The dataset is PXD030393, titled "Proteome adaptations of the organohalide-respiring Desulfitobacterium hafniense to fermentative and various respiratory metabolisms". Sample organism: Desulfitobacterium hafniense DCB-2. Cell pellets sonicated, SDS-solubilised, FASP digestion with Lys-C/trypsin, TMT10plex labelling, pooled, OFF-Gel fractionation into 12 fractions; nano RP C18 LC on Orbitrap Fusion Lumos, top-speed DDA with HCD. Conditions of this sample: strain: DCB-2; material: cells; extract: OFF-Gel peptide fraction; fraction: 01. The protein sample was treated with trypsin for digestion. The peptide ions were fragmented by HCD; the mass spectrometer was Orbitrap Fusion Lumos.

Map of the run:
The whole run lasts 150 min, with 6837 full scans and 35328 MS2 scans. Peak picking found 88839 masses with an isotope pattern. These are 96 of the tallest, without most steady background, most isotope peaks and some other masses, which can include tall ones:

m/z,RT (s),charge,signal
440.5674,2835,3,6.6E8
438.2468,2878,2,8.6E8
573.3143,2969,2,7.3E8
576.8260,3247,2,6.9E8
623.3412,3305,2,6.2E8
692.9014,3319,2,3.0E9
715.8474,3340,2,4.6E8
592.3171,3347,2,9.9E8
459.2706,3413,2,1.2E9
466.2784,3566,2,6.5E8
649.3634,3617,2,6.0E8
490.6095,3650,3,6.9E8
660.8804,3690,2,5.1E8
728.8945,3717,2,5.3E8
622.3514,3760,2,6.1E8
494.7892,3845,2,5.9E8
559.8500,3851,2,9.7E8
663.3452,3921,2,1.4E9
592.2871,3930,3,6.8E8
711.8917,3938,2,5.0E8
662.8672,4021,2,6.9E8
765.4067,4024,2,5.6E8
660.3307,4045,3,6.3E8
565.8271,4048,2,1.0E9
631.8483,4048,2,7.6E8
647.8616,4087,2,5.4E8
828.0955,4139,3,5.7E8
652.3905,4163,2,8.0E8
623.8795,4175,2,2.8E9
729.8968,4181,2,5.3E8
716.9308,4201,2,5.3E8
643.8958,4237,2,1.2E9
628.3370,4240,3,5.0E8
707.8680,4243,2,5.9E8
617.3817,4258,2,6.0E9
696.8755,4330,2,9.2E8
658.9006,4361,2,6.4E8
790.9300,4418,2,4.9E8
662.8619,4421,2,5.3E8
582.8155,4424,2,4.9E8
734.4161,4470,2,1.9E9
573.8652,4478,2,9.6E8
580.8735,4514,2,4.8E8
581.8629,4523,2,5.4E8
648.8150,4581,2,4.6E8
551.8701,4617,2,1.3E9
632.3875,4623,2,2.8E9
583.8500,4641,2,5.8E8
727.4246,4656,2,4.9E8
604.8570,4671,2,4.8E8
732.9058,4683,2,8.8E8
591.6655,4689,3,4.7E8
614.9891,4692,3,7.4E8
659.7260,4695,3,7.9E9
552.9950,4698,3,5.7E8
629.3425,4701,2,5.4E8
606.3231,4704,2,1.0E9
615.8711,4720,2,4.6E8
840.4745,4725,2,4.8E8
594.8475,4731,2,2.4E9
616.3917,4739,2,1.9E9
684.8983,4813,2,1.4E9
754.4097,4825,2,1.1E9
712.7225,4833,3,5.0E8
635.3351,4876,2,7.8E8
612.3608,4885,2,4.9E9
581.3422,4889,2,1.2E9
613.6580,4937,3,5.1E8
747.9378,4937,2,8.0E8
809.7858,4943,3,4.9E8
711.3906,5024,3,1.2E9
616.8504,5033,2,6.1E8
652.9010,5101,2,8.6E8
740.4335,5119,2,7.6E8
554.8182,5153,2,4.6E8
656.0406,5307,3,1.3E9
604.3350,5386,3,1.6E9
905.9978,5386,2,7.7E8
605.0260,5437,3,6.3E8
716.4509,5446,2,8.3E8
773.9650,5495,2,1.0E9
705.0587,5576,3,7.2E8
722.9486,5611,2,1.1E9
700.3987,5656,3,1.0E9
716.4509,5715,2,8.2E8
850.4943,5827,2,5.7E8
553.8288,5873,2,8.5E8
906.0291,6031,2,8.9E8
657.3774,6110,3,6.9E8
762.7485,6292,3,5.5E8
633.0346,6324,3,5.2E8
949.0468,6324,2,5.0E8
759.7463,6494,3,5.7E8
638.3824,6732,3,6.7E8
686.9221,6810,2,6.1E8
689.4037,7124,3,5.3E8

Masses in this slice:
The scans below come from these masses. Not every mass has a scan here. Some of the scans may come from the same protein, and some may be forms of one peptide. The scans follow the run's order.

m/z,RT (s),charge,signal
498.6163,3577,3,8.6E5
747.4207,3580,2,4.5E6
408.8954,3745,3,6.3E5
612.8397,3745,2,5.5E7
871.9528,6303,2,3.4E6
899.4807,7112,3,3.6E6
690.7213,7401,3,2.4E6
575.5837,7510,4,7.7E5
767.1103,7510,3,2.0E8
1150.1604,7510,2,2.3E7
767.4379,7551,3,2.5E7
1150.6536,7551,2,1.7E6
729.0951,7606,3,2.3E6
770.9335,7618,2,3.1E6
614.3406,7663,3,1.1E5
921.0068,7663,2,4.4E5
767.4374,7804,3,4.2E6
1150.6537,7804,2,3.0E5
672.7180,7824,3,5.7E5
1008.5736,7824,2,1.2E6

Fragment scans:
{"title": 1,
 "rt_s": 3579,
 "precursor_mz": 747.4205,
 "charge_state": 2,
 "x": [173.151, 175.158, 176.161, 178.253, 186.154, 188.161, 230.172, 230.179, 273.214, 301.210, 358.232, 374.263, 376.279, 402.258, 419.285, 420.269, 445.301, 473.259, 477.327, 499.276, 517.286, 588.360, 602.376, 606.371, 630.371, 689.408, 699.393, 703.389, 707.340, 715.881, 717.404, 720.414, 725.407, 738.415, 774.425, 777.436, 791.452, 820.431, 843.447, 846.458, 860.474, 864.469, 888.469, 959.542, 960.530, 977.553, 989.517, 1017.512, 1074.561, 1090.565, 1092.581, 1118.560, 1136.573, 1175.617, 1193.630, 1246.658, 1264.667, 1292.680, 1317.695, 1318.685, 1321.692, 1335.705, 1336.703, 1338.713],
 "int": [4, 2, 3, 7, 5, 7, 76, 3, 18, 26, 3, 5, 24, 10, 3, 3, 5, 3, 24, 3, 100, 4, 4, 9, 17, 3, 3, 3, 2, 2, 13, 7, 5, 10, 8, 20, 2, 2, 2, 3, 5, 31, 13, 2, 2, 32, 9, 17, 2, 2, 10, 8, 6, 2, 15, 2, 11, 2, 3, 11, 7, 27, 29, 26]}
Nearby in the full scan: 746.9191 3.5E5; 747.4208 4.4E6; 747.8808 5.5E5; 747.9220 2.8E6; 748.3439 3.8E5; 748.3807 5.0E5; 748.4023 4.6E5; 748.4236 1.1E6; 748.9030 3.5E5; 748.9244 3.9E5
Ion assignments: y1 +K(tmt) at 376.279 | y2 +T at 477.327 | y3 +E at 606.371 | y4 +N at 720.414 | y5 +G at 777.436 | y6 +S at 864.469 | y7 +I at 977.553 | y8 +D at 1092.581 | y9 +T at 1193.630 | b1 +(tmt)-A at 301.210 | b2 +T at 402.258 | b3 +D at 517.286 | b4 +I at 630.371 | b5 +S at 717.404 | b6 +G at 774.425 | b7 +N at 888.469 | b8 +E at 1017.512 | b9 +T at 1118.560 | y3-H2O at 588.360 | y4-NH3 at 703.389 | y6-H2O at 846.458 | y7-H2O at 959.542 | y7-NH3 at 960.530 | y9-H2O at 1175.617 | b3-H2O at 499.276 | b5-H2O at 699.393 | a1 at 273.214 | a2 at 374.263 | a4 at 602.376 | a5 at 689.408 | a7 at 860.474 | a8 at 989.517 | a9 at 1090.565 | precursor-H2O++ at 738.415 | cleaved tag at 230.172
Top candidate: (tmt)-ATDISGNETK(tmt) (0.99)
Source protein: Putative cell wall binding repeat 2-containing protein (Dhaf_4483, B8FWI6)

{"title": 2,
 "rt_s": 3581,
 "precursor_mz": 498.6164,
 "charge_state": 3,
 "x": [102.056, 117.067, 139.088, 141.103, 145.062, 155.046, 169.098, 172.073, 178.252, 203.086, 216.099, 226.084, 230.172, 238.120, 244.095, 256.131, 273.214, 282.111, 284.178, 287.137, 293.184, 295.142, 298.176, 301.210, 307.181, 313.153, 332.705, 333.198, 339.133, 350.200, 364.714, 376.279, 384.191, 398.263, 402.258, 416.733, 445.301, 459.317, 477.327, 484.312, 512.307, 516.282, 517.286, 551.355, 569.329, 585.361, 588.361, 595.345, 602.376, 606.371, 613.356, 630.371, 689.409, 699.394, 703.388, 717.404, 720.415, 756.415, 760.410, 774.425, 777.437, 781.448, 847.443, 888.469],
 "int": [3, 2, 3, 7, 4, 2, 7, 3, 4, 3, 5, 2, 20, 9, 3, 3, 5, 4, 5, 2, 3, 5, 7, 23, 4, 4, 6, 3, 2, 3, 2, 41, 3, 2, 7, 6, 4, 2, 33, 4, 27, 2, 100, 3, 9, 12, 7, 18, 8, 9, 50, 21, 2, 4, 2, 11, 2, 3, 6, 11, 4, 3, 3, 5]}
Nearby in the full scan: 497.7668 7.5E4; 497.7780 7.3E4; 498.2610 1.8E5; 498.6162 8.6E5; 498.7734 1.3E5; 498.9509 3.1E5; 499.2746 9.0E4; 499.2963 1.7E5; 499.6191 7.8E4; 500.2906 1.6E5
The same neutral mass as scan 1, at another charge and at about the same time. The peaks in common include that scan's b5, b6, b7, y1, y2, y3, y4 and y5.
Ion assignments: y1 +K(tmt) at 376.279 | y2 +T at 477.327 | y3 +E at 606.371 | y4 +N at 720.415 | y5 +G at 777.437 | b1 +(tmt)-A at 301.210 | b2 +T at 402.258 | b3 +D at 517.286 | b4 +I at 630.371 | b5 +S at 717.404 | b6 +G at 774.425 | b7 +N at 888.469 | y2-H2O at 459.317 | y3-H2O at 588.361 | y4-NH3 at 703.388 | y5-NH3 at 760.410 | y6-NH3 at 847.443 | b5-H2O at 699.394 | b6-H2O at 756.415 | a1 at 273.214 | a4 at 602.376 | a5 at 689.409 | int SG-CO at 117.067 | int SG at 145.062 | int GN at 172.073 | int NE-CO at 216.099 | int NE-H2O at 226.084 | int NE at 244.095 | immonium E at 102.056 | cleaved tag at 230.172
Top candidate: (tmt)-ATDISGNETK(tmt) (0.99)
Source protein: Putative cell wall binding repeat 2-containing protein (Dhaf_4483, B8FWI6)

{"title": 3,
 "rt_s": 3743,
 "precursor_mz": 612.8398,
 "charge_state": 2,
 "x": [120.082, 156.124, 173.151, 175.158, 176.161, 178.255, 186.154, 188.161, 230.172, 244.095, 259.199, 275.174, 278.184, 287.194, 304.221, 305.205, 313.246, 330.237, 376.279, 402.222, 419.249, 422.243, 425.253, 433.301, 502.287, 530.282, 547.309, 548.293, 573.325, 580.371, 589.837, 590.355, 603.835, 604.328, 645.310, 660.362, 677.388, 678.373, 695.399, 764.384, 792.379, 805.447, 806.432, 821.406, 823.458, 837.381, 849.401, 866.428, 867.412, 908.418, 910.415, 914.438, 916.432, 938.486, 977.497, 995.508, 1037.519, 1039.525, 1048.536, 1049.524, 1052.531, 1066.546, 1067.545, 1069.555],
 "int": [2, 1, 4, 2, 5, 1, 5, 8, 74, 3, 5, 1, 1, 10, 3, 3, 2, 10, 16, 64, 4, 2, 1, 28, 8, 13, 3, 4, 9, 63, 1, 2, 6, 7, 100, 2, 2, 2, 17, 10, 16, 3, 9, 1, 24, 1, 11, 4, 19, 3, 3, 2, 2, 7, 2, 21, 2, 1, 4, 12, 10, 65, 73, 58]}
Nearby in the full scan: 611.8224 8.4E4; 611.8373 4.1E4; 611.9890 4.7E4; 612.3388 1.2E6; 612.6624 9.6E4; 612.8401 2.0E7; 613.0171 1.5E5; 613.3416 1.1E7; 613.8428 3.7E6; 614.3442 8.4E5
Ion assignments: y1 +K(tmt) at 376.279 | y2 +G at 433.301 | y3 +F at 580.371 | y4 +N(deam) at 695.399 | y5 +Q at 823.458 | y6 +D at 938.486 | b1 +(tmt)-G at 287.194 | b2 +D at 402.222 | b3 +Q at 530.282 | b4 +N(deam) at 645.310 | b5 +F at 792.379 | b6 +G at 849.401 | y4-H2O at 677.388 | y4-NH3 at 678.373 | y5-NH3 at 806.432 | a1 at 259.199 | a3 at 502.287 | a5 at 764.384 | a6 at 821.406 | precursor-H2O++ at 603.835 | precursor-NH3++ at 604.328 | int DQ at 244.095 | immonium F at 120.082 | cleaved tag at 230.172
Top candidate: (tmt)-GDQN(deam)FGK(tmt) (0.99)
Source protein: Putative cell wall binding repeat 2-containing protein (Dhaf_4483, B8FWI6)

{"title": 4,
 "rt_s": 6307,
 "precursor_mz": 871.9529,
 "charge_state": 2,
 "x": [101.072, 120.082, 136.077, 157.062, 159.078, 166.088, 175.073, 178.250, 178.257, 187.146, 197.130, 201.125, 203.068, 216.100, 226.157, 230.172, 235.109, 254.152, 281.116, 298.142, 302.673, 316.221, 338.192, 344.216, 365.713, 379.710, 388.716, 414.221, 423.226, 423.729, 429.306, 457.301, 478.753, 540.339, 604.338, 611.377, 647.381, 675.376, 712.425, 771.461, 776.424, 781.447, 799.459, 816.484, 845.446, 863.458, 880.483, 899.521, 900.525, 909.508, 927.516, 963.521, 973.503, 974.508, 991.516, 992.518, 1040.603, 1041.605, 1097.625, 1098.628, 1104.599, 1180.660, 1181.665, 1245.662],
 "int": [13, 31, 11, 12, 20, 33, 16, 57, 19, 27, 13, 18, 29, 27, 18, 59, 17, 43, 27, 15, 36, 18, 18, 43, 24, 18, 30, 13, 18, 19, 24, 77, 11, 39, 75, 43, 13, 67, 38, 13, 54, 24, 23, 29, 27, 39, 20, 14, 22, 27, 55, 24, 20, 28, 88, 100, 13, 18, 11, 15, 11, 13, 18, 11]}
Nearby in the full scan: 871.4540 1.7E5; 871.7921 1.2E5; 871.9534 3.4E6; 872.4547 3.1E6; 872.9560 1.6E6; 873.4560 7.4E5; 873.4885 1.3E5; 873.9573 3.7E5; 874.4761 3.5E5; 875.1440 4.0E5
Ion assignments: y1 +F at 166.088 | y2 +D at 281.116 | b1 +(tmt)-N at 344.216 | b2 +L at 457.301 | b3 +M(ox) at 604.338 | b4 +A at 675.376 | b5 +T at 776.424 | b6 +S at 863.458 | b7 +Q at 991.516 | b8 +I at 1104.599 | b3-CH4SO at 540.339 | b4-CH4SO at 611.377 | b5-CH4SO at 712.425 | b6-CH4SO at 799.459 | b6-H2O at 845.446 | b7-CH4SO at 927.516 | b7-H2O at 973.503 | b8-CH4SO at 1040.603 | b9-CH4SO at 1097.625 | a1 at 316.221 | a2 at 429.306 | a4 at 647.381 | a7 at 963.521 | immonium Q at 101.072 | immonium F at 120.082 | cleaved tag at 230.172 | b7 13C at 992.518
Top candidate: (tmt)-NLM(ox)ATSQIGTLSDF (0.99)
Source protein: Putative cell wall binding repeat 2-containing protein (Dhaf_4483, B8FWI6)

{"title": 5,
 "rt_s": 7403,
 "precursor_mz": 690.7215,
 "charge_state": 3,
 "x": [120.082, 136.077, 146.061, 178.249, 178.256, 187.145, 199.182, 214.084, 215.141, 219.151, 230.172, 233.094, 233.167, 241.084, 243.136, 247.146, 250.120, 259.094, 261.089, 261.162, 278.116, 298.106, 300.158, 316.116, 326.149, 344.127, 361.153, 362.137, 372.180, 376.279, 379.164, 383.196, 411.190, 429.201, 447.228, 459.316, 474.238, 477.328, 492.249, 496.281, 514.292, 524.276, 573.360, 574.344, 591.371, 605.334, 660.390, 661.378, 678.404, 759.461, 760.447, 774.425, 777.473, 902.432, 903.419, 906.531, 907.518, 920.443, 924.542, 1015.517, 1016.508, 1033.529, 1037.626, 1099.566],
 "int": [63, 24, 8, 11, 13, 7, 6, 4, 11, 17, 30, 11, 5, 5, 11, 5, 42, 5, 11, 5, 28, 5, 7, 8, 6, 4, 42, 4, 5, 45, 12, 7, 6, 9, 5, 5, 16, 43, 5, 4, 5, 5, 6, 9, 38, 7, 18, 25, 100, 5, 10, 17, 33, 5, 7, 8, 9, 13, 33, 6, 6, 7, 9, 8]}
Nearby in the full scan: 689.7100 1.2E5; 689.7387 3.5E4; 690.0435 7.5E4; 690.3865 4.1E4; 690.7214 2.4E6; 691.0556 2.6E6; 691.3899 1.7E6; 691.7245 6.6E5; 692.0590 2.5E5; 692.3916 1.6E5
Ion assignments: y1 +K(tmt) at 376.279 | y2 +T at 477.328 | y3 +N at 591.371 | y4 +S at 678.404 | y5 +V at 777.473 | y6 +F at 924.542 | y7 +I at 1037.626 | b2 +NY at 278.116 | b3 +T at 379.164 | b4 +L at 492.249 | b5 +L at 605.334 | b8 +EEG at 920.443 | b9 +L at 1033.529 | y2-H2O at 459.316 | y3-H2O at 573.360 | y3-NH3 at 574.344 | y4-H2O at 660.390 | y4-NH3 at 661.378 | y5-H2O at 759.461 | y5-NH3 at 760.447 | y6-H2O at 906.531 | y6-NH3 at 907.518 | b2-NH3 at 261.089 | b3-H2O at 361.153 | b3-NH3 at 362.137 | b4-H2O at 474.238 | b8-H2O at 902.432 | b8-NH3 at 903.419 | b9-H2O at 1015.517 | b9-NH3 at 1016.508 | a2 at 250.120 | int TL-CO at 187.145 | int TL at 215.141 | int FV-CO at 219.151 | int IF-CO at 233.167 | int EE-H2O at 241.084 | int LE at 243.136 | int FV at 247.146 | int EE at 259.094 | int IF at 261.162 | int EEG-H2O at 298.106 | int EGL at 300.158 | int EEG at 316.116 | int LEE at 372.180 | int LEEG at 429.201 | immonium F at 120.082 | immonium Y at 136.077 | cleaved tag at 230.172
Top candidate: NYTLLEEGLIFVSNTK(tmt) (0.99)
Source protein: Putative cell wall binding repeat 2-containing protein (Dhaf_4483, B8FWI6)

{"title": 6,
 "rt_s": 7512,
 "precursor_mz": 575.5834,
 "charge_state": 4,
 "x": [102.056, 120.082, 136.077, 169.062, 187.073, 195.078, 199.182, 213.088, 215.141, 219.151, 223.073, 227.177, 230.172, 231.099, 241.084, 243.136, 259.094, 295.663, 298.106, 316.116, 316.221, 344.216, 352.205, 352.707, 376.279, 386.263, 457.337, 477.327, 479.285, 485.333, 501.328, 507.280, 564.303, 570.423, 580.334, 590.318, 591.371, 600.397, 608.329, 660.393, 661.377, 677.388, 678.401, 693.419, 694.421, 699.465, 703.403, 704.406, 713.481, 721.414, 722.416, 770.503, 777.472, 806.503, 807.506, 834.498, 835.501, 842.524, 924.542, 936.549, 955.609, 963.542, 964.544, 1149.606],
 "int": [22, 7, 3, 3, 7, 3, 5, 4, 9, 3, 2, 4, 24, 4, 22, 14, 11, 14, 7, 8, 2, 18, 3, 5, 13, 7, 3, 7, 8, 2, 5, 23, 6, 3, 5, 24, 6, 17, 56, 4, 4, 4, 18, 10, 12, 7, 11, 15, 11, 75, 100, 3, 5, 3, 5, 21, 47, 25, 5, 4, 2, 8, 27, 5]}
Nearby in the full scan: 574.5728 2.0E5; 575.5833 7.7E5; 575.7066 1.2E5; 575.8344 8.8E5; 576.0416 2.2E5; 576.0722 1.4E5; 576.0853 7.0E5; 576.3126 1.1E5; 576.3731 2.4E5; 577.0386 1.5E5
Against scan 5, the neutral mass is about 229.16 Da heavier. Recurring here: that scan's y1, y2, y3, y4, y5 and y6. Shifted by that mass: scan 5's b2 to 507.280, b3 to 608.329, b4 to 721.414, b5 to 834.498, b8 to 1149.606.
Ion assignments: y1 +K(tmt) at 376.279 | y2 +T at 477.327 | y3 +N at 591.371 | y4 +S at 678.401 | y5 +V at 777.472 | y6 +F at 924.542 | b1 +(tmt)-N at 344.216 | b2 +Y at 507.280 | b3 +T at 608.329 | b4 +L at 721.414 | b5 +L at 834.498 | b6 +E at 963.542 | b8 +EG at 1149.606 | y4-H2O at 660.393 | y4-NH3 at 661.377 | b3-H2O at 590.318 | b4-H2O at 703.403 | a1 at 316.221 | a2 at 479.285 | a3 at 580.334 | a4 at 693.419 | a5 at 806.503 | int EEG-H2O at 298.106 | int EEG at 316.116 | immonium E at 102.056 | immonium F at 120.082 | immonium Y at 136.077 | cleaved tag at 230.172
Top candidate: (tmt)-NYTLLEEGLIFVSNTK(tmt) (0.99)
Source protein: Putative cell wall binding repeat 2-containing protein (Dhaf_4483, B8FWI6)

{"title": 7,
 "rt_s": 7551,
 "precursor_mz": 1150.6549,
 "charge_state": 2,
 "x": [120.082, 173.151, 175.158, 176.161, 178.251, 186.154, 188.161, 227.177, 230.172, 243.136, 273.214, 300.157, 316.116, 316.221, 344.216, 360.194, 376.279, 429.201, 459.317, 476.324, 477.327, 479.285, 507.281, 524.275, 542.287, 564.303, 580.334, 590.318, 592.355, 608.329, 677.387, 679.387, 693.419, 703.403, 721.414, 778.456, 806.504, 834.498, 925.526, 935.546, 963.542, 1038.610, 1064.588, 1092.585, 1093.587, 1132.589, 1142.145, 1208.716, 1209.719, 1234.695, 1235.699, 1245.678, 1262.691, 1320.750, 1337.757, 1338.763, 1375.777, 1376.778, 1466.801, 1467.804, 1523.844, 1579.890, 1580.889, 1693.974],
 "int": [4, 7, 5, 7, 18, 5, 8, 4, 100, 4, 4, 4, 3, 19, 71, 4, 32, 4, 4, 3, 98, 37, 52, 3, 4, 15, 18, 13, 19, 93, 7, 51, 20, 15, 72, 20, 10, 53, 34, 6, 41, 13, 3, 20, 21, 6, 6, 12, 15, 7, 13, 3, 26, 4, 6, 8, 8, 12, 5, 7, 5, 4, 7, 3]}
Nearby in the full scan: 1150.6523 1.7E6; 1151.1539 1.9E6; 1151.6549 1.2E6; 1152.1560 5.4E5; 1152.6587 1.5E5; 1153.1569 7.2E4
Against scan 6, this peptide measures about 0.99 Da heavier. Recurring here: that scan's b1, b2, b3, b4, b5, b6, y1 and y2. Shifted by that mass: scan 6's y3 to 592.355, y4 to 679.387, y5 to 778.456, y6 to 925.526.
Ion assignments: y1 +K(tmt) at 376.279 | y2 +T at 477.327 | y3 +N(deam) at 592.355 | y4 +S at 679.387 | y5 +V at 778.456 | y6 +F at 925.526 | y7 +I at 1038.610 | y9 +GL at 1208.716 | y10 +E at 1337.757 | y11 +E at 1466.801 | y12 +L at 1579.890 | b1 +(tmt)-N at 344.216 | b2 +Y at 507.281 | b3 +T at 608.329 | b4 +L at 721.414 | b5 +L at 834.498 | b6 +E at 963.542 | b7 +E at 1092.585 | b9 +GL at 1262.691 | b10 +I at 1375.777 | y2-H2O at 459.317 | b3-H2O at 590.318 | b4-H2O at 703.403 | b8-NH3 at 1132.589 | a1 at 316.221 | a2 at 479.285 | a3 at 580.334 | a4 at 693.419 | a5 at 806.504 | a6 at 935.546 | a7 at 1064.588 | a9 at 1234.695 | precursor-NH3++ at 1142.145 | int LL at 227.177 | int LE at 243.136 | int EGL at 300.157 | int EEG at 316.116 | int LEEG at 429.201 | immonium F at 120.082 | cleaved tag at 230.172 | b7 13C at 1093.587 | y9 13C at 1209.719 | y10 13C at 1338.763 | b10 13C at 1376.778 | y11 13C at 1467.804 | y12 13C at 1580.889
Top candidate: (tmt)-NYTLLEEGLIFVSN(deam)TK(tmt) (0.99)
Source protein: Putative cell wall binding repeat 2-containing protein (Dhaf_4483, B8FWI6)

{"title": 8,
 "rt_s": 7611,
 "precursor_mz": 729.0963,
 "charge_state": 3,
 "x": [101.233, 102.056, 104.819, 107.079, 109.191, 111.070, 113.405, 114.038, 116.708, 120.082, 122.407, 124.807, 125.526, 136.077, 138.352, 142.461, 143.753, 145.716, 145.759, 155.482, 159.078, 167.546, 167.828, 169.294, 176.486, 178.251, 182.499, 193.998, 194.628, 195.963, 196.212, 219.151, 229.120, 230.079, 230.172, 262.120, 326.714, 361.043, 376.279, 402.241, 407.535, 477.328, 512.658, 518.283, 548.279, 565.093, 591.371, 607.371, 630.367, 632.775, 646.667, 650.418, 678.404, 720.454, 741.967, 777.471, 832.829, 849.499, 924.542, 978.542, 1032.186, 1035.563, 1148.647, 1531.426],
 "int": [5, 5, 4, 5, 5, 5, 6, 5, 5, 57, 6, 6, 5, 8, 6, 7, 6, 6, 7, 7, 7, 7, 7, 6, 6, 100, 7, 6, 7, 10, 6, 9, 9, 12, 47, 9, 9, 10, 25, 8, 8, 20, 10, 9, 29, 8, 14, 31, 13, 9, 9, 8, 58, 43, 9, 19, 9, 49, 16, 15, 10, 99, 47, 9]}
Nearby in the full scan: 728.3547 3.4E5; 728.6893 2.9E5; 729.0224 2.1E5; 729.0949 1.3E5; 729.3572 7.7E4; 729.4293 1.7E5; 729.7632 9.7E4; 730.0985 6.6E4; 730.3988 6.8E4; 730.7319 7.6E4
Against scan 6, the neutral mass is about 114.04 Da lighter. Shared peaks include scan 6's y1, y2, y3, y4, y5 and y6. Shifted by that mass: that scan's b4 to 607.371 (b3 here), b5 to 720.454 (b4 here), b6 to 849.499 (b5 here), b8 to 1035.563 (b7 here).
Ion assignments: y1 +K(tmt) at 376.279 | y2 +T at 477.328 | y3 +N at 591.371 | y4 +S at 678.404 | y5 +V at 777.471 | y6 +F at 924.542 | b3 +(tmt)-YTL at 607.371 | b4 +L at 720.454 | b5 +E at 849.499 | b6 +E at 978.542 | b7 +G at 1035.563 | b8 +L at 1148.647 | immonium E at 102.056 | immonium F at 120.082 | immonium Y at 136.077 | cleaved tag at 230.172
Top candidate: (tmt)-YTLLEEGLIFVSNTK(tmt) (0.99)
Source protein: Putative cell wall binding repeat 2-containing protein (Dhaf_4483, B8FWI6)

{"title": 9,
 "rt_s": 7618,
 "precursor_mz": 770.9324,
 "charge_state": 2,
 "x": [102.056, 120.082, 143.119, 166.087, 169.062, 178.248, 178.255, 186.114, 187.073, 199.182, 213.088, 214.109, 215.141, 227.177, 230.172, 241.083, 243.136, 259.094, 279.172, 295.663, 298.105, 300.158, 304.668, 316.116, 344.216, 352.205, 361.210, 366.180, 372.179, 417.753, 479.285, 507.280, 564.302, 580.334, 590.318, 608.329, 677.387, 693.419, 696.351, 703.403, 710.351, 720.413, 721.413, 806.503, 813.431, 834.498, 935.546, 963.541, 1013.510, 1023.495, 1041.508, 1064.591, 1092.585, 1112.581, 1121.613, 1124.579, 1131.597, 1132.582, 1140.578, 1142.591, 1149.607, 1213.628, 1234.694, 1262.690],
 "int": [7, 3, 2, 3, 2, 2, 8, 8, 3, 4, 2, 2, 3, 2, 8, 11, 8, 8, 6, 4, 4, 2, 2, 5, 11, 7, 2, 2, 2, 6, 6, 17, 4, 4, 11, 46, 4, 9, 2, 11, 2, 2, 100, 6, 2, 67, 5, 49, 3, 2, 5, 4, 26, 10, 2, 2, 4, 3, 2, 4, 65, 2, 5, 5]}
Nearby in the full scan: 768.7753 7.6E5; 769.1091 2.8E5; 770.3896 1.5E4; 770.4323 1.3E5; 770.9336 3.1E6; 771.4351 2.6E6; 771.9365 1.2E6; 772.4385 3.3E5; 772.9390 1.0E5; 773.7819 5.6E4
Against scan 6, this peptide measures about 758.45 Da lighter. Recurring here: that scan's b1, b2, b3, b4, b5, b6 and b8. Shifted by that mass: that scan's y6 to 166.087 (y1 here).
Ion assignments: y1 +F at 166.087 | y2 +I at 279.172 | b1 +(tmt)-N at 344.216 | b2 +Y at 507.280 | b3 +T at 608.329 | b4 +L at 721.413 | b5 +L at 834.498 | b6 +E at 963.541 | b7 +E at 1092.585 | b8 +G at 1149.607 | b9 +L at 1262.690 | b3-H2O at 590.318 | b4-H2O at 703.403 | b8-H2O at 1131.597 | b8-NH3 at 1132.582 | a2 at 479.285 | a3 at 580.334 | a4 at 693.419 | a5 at 806.503 | a6 at 935.546 | a7 at 1064.591 | a8 at 1121.613 | a9 at 1234.694 | int EG-H2O at 169.062 | int EG at 187.073 | int LL-CO at 199.182 | int TL at 215.141 | int LL at 227.177 | int EE-H2O at 241.083 | int LE at 243.136 | int EE at 259.094 | int EEG-H2O at 298.105 | int EGL at 300.158 | int EEG at 316.116 | int LEE at 372.179 | immonium E at 102.056 | immonium F at 120.082 | cleaved tag at 230.172
Top candidate: (tmt)-NYTLLEEGLIF (0.99)
Source protein: Putative cell wall binding repeat 2-containing protein (Dhaf_4483, B8FWI6)

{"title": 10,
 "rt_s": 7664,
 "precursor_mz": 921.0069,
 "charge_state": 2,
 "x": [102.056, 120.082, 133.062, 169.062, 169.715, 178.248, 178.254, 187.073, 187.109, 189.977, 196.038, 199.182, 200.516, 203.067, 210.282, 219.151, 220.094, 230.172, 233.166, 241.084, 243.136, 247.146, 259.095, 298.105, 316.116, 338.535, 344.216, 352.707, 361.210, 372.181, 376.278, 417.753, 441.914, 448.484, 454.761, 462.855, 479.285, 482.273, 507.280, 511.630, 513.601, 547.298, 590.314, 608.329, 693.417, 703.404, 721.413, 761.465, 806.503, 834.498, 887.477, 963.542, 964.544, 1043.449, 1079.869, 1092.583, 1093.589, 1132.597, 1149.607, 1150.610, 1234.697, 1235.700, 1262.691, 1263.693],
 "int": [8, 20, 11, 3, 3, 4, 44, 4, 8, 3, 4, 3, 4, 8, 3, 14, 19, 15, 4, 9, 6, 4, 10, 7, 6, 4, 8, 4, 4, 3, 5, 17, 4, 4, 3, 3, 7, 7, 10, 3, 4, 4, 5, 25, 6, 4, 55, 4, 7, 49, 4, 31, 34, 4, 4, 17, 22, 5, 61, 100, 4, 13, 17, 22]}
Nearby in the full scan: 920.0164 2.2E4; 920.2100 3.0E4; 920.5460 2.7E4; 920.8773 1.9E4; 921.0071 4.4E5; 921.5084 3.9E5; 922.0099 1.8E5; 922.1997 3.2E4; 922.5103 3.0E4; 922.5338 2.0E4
Compared with scan 9, this peptide measures about 300.15 Da heavier. The peaks in common include that scan's b2, b3, b4, b5, b6, b7, b8 and b9.
Ion assignments: y1 +N at 133.062 | y2 +S at 220.094 | b1 +(tmt)-N at 344.216 | b2 +Y at 507.280 | b3 +T at 608.329 | b4 +L at 721.413 | b5 +L at 834.498 | b6 +E at 963.542 | b7 +E at 1092.583 | b8 +G at 1149.607 | b9 +L at 1262.691 | y2-NH3 at 203.067 | b3-H2O at 590.314 | b4-H2O at 703.404 | a2 at 479.285 | a4 at 693.417 | a5 at 806.503 | a9 at 1234.697 | int EG-H2O at 169.062 | int EG at 187.073 | int VS at 187.109 | int FV-CO at 219.151 | int EE-H2O at 241.084 | int LE at 243.136 | int FV at 247.146 | int EE at 259.095 | int EEG-H2O at 298.105 | int EEG at 316.116 | int LEE at 372.181 | immonium E at 102.056 | immonium F at 120.082 | cleaved tag at 230.172 | b6 13C at 964.544 | b7 13C at 1093.589 | b9 13C at 1263.693
Top candidate: (tmt)-NYTLLEEGLIFVSN (0.99)
Source protein: Putative cell wall binding repeat 2-containing protein (Dhaf_4483, B8FWI6)

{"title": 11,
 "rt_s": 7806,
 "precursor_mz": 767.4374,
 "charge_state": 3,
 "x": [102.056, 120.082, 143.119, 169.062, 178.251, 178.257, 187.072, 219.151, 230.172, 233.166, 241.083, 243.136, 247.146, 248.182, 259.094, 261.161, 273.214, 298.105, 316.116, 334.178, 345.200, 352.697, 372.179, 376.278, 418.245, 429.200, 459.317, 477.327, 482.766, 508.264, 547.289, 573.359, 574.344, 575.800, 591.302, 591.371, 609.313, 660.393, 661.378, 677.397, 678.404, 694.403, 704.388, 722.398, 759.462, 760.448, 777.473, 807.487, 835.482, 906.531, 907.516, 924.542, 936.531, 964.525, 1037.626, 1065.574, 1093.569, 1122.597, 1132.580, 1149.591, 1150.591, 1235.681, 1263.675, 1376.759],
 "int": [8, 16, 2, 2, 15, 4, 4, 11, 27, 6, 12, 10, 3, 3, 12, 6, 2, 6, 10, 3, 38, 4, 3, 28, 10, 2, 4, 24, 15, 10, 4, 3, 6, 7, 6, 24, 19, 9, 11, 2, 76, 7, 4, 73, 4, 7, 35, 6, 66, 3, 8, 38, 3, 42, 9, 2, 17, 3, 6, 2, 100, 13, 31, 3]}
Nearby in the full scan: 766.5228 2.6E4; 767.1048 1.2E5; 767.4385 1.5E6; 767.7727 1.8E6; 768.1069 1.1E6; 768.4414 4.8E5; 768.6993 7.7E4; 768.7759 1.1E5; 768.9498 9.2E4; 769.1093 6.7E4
Compared with scan 6, the neutral mass is about 0.99 Da heavier. The peaks in common include scan 6's y1, y2, y3, y4, y5 and y6. Shifted by that mass: scan 6's b1 to 345.200, b2 to 508.264, b3 to 609.313, b4 to 722.398, b5 to 835.482.
Ion assignments: y1 +K(tmt) at 376.278 | y2 +T at 477.327 | y3 +N at 591.371 | y4 +S at 678.404 | y5 +V at 777.473 | y6 +F at 924.542 | y7 +I at 1037.626 | b1 +(tmt)-N(deam) at 345.200 | b2 +Y at 508.264 | b3 +T at 609.313 | b4 +L at 722.398 | b5 +L at 835.482 | b6 +E at 964.525 | b7 +E at 1093.569 | b8 +G at 1150.591 | b9 +L at 1263.675 | b10 +I at 1376.759 | y2-H2O at 459.317 | y3-H2O at 573.359 | y3-NH3 at 574.344 | y4-H2O at 660.393 | y4-NH3 at 661.378 | y5-H2O at 759.462 | y5-NH3 at 760.448 | y6-H2O at 906.531 | y6-NH3 at 907.516 | b3-H2O at 591.302 | b4-H2O at 704.388 | b8-H2O at 1132.580 | a4 at 694.403 | a5 at 807.487 | a6 at 936.531 | a7 at 1065.574 | a8 at 1122.597 | a9 at 1235.681 | int EG-H2O at 169.062 | int EG at 187.072 | int FV-CO at 219.151 | int IF-CO at 233.166 | int EE-H2O at 241.083 | int LE at 243.136 | int FV at 247.146 | int EE at 259.094 | int IF at 261.161 | int EEG-H2O at 298.105 | int EEG at 316.116 | int FVS at 334.178 | int LEE at 372.179 | int LEEG at 429.200 | immonium E at 102.056 | immonium F at 120.082 | cleaved tag at 230.172
Top candidate: (tmt)-N(deam)YTLLEEGLIFVSNTK(tmt) (0.99)
Source protein: Putative cell wall binding repeat 2-containing protein (Dhaf_4483, B8FWI6)

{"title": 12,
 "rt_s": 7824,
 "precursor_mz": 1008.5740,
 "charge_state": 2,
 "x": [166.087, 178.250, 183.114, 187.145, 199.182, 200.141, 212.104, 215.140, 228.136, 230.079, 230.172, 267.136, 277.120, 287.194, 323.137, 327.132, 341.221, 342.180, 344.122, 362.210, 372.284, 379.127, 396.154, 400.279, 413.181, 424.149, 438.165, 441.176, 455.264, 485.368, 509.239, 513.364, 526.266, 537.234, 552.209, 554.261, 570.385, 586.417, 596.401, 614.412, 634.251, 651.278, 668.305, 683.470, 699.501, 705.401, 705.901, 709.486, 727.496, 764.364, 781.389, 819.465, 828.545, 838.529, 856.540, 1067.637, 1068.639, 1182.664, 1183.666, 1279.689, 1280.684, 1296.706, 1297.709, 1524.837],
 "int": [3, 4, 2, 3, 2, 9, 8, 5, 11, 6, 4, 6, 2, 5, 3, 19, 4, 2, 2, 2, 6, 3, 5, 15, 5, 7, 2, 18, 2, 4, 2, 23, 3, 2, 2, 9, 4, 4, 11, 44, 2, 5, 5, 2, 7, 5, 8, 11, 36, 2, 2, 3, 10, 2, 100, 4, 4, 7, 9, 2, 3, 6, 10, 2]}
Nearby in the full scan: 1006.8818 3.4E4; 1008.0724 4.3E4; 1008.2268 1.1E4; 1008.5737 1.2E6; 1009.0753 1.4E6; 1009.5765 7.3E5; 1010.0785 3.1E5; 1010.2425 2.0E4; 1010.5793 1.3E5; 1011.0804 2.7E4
Ion assignments: y1 +F at 166.087 | y2 +T at 267.136 | b1 +(tmt)-G at 287.194 | b2 +L at 400.279 | b3 +L at 513.364 | b4 +T at 614.412 | b5 +I at 727.496 | b6 +E at 856.540 | b8 +PN at 1067.637 | b9 +D at 1182.664 | b10 +N at 1296.706 | y3-H2O at 362.210 | b4-H2O at 596.401 | b5-H2O at 709.486 | b6-H2O at 838.529 | b10-NH3 at 1279.689 | a2 at 372.284 | a3 at 485.368 | a4 at 586.417 | a5 at 699.501 | a6 at 828.545 | int LT-CO at 187.145 | int NL-CO at 200.141 | int PN at 212.104 | int LT at 215.140 | int NL at 228.136 | int ND at 230.079 | int PND at 327.132 | int LNL at 341.221 | int NLN at 342.180 | int NDN at 344.122 | int PNDN at 441.176 | int NLNL at 455.264 | int PNDNL at 554.261 | int PNDNLN at 668.305 | cleaved tag at 230.172 | b8 13C at 1068.639 | b9 13C at 1183.666 | b10-NH3 13C at 1280.684
Top candidate: (tmt)-GLLTIEPNDNLNLLTF (0.99)
Source protein: Putative cell wall binding repeat 2-containing protein (Dhaf_4483, B8FWI6)

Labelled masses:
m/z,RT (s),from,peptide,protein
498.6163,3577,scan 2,(tmt)-ATDISGNETK(tmt),Putative cell wall binding repeat 2-containing protein (B8FWI6)
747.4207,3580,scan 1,(tmt)-ATDISGNETK(tmt),Putative cell wall binding repeat 2-containing protein (B8FWI6)
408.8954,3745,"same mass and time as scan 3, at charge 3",(tmt)-GDQN(deam)FGK(tmt),Putative cell wall binding repeat 2-containing protein (B8FWI6)
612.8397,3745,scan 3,(tmt)-GDQN(deam)FGK(tmt),Putative cell wall binding repeat 2-containing protein (B8FWI6)
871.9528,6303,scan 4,(tmt)-NLM(ox)ATSQIGTLSDF,Putative cell wall binding repeat 2-containing protein (B8FWI6)
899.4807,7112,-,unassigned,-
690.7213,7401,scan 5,NYTLLEEGLIFVSNTK(tmt),Putative cell wall binding repeat 2-containing protein (B8FWI6)
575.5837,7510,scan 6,(tmt)-NYTLLEEGLIFVSNTK(tmt),Putative cell wall binding repeat 2-containing protein (B8FWI6)
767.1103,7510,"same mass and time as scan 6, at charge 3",(tmt)-NYTLLEEGLIFVSNTK(tmt),Putative cell wall binding repeat 2-containing protein (B8FWI6)
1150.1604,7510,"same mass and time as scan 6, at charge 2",(tmt)-NYTLLEEGLIFVSNTK(tmt),Putative cell wall binding repeat 2-containing protein (B8FWI6)
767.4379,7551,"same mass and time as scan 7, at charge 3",(tmt)-NYTLLEEGLIFVSN(deam)TK(tmt),Putative cell wall binding repeat 2-containing protein (B8FWI6)
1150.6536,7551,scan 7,(tmt)-NYTLLEEGLIFVSN(deam)TK(tmt),Putative cell wall binding repeat 2-containing protein (B8FWI6)
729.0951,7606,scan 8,(tmt)-YTLLEEGLIFVSNTK(tmt),Putative cell wall binding repeat 2-containing protein (B8FWI6)
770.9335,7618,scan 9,(tmt)-NYTLLEEGLIF,Putative cell wall binding repeat 2-containing protein (B8FWI6)
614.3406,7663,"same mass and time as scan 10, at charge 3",(tmt)-NYTLLEEGLIFVSN,Putative cell wall binding repeat 2-containing protein (B8FWI6)
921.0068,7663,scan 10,(tmt)-NYTLLEEGLIFVSN,Putative cell wall binding repeat 2-containing protein (B8FWI6)
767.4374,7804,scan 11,(tmt)-N(deam)YTLLEEGLIFVSNTK(tmt),Putative cell wall binding repeat 2-containing protein (B8FWI6)
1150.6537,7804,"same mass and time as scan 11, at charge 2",(tmt)-N(deam)YTLLEEGLIFVSNTK(tmt),Putative cell wall binding repeat 2-containing protein (B8FWI6)
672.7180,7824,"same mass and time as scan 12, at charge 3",(tmt)-GLLTIEPNDNLNLLTF,Putative cell wall binding repeat 2-containing protein (B8FWI6)
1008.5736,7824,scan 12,(tmt)-GLLTIEPNDNLNLLTF,Putative cell wall binding repeat 2-containing protein (B8FWI6)

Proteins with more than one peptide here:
- Scans 1, 2, 3, 4, 5, 6, 7, 8, 9, 10, 11 and 12: 8 peptides of Putative cell wall binding repeat 2-containing protein (Dhaf_4483, B8FWI6). These scans cover residues 459-474, 494-507 and 531-563 of its 1135 residues.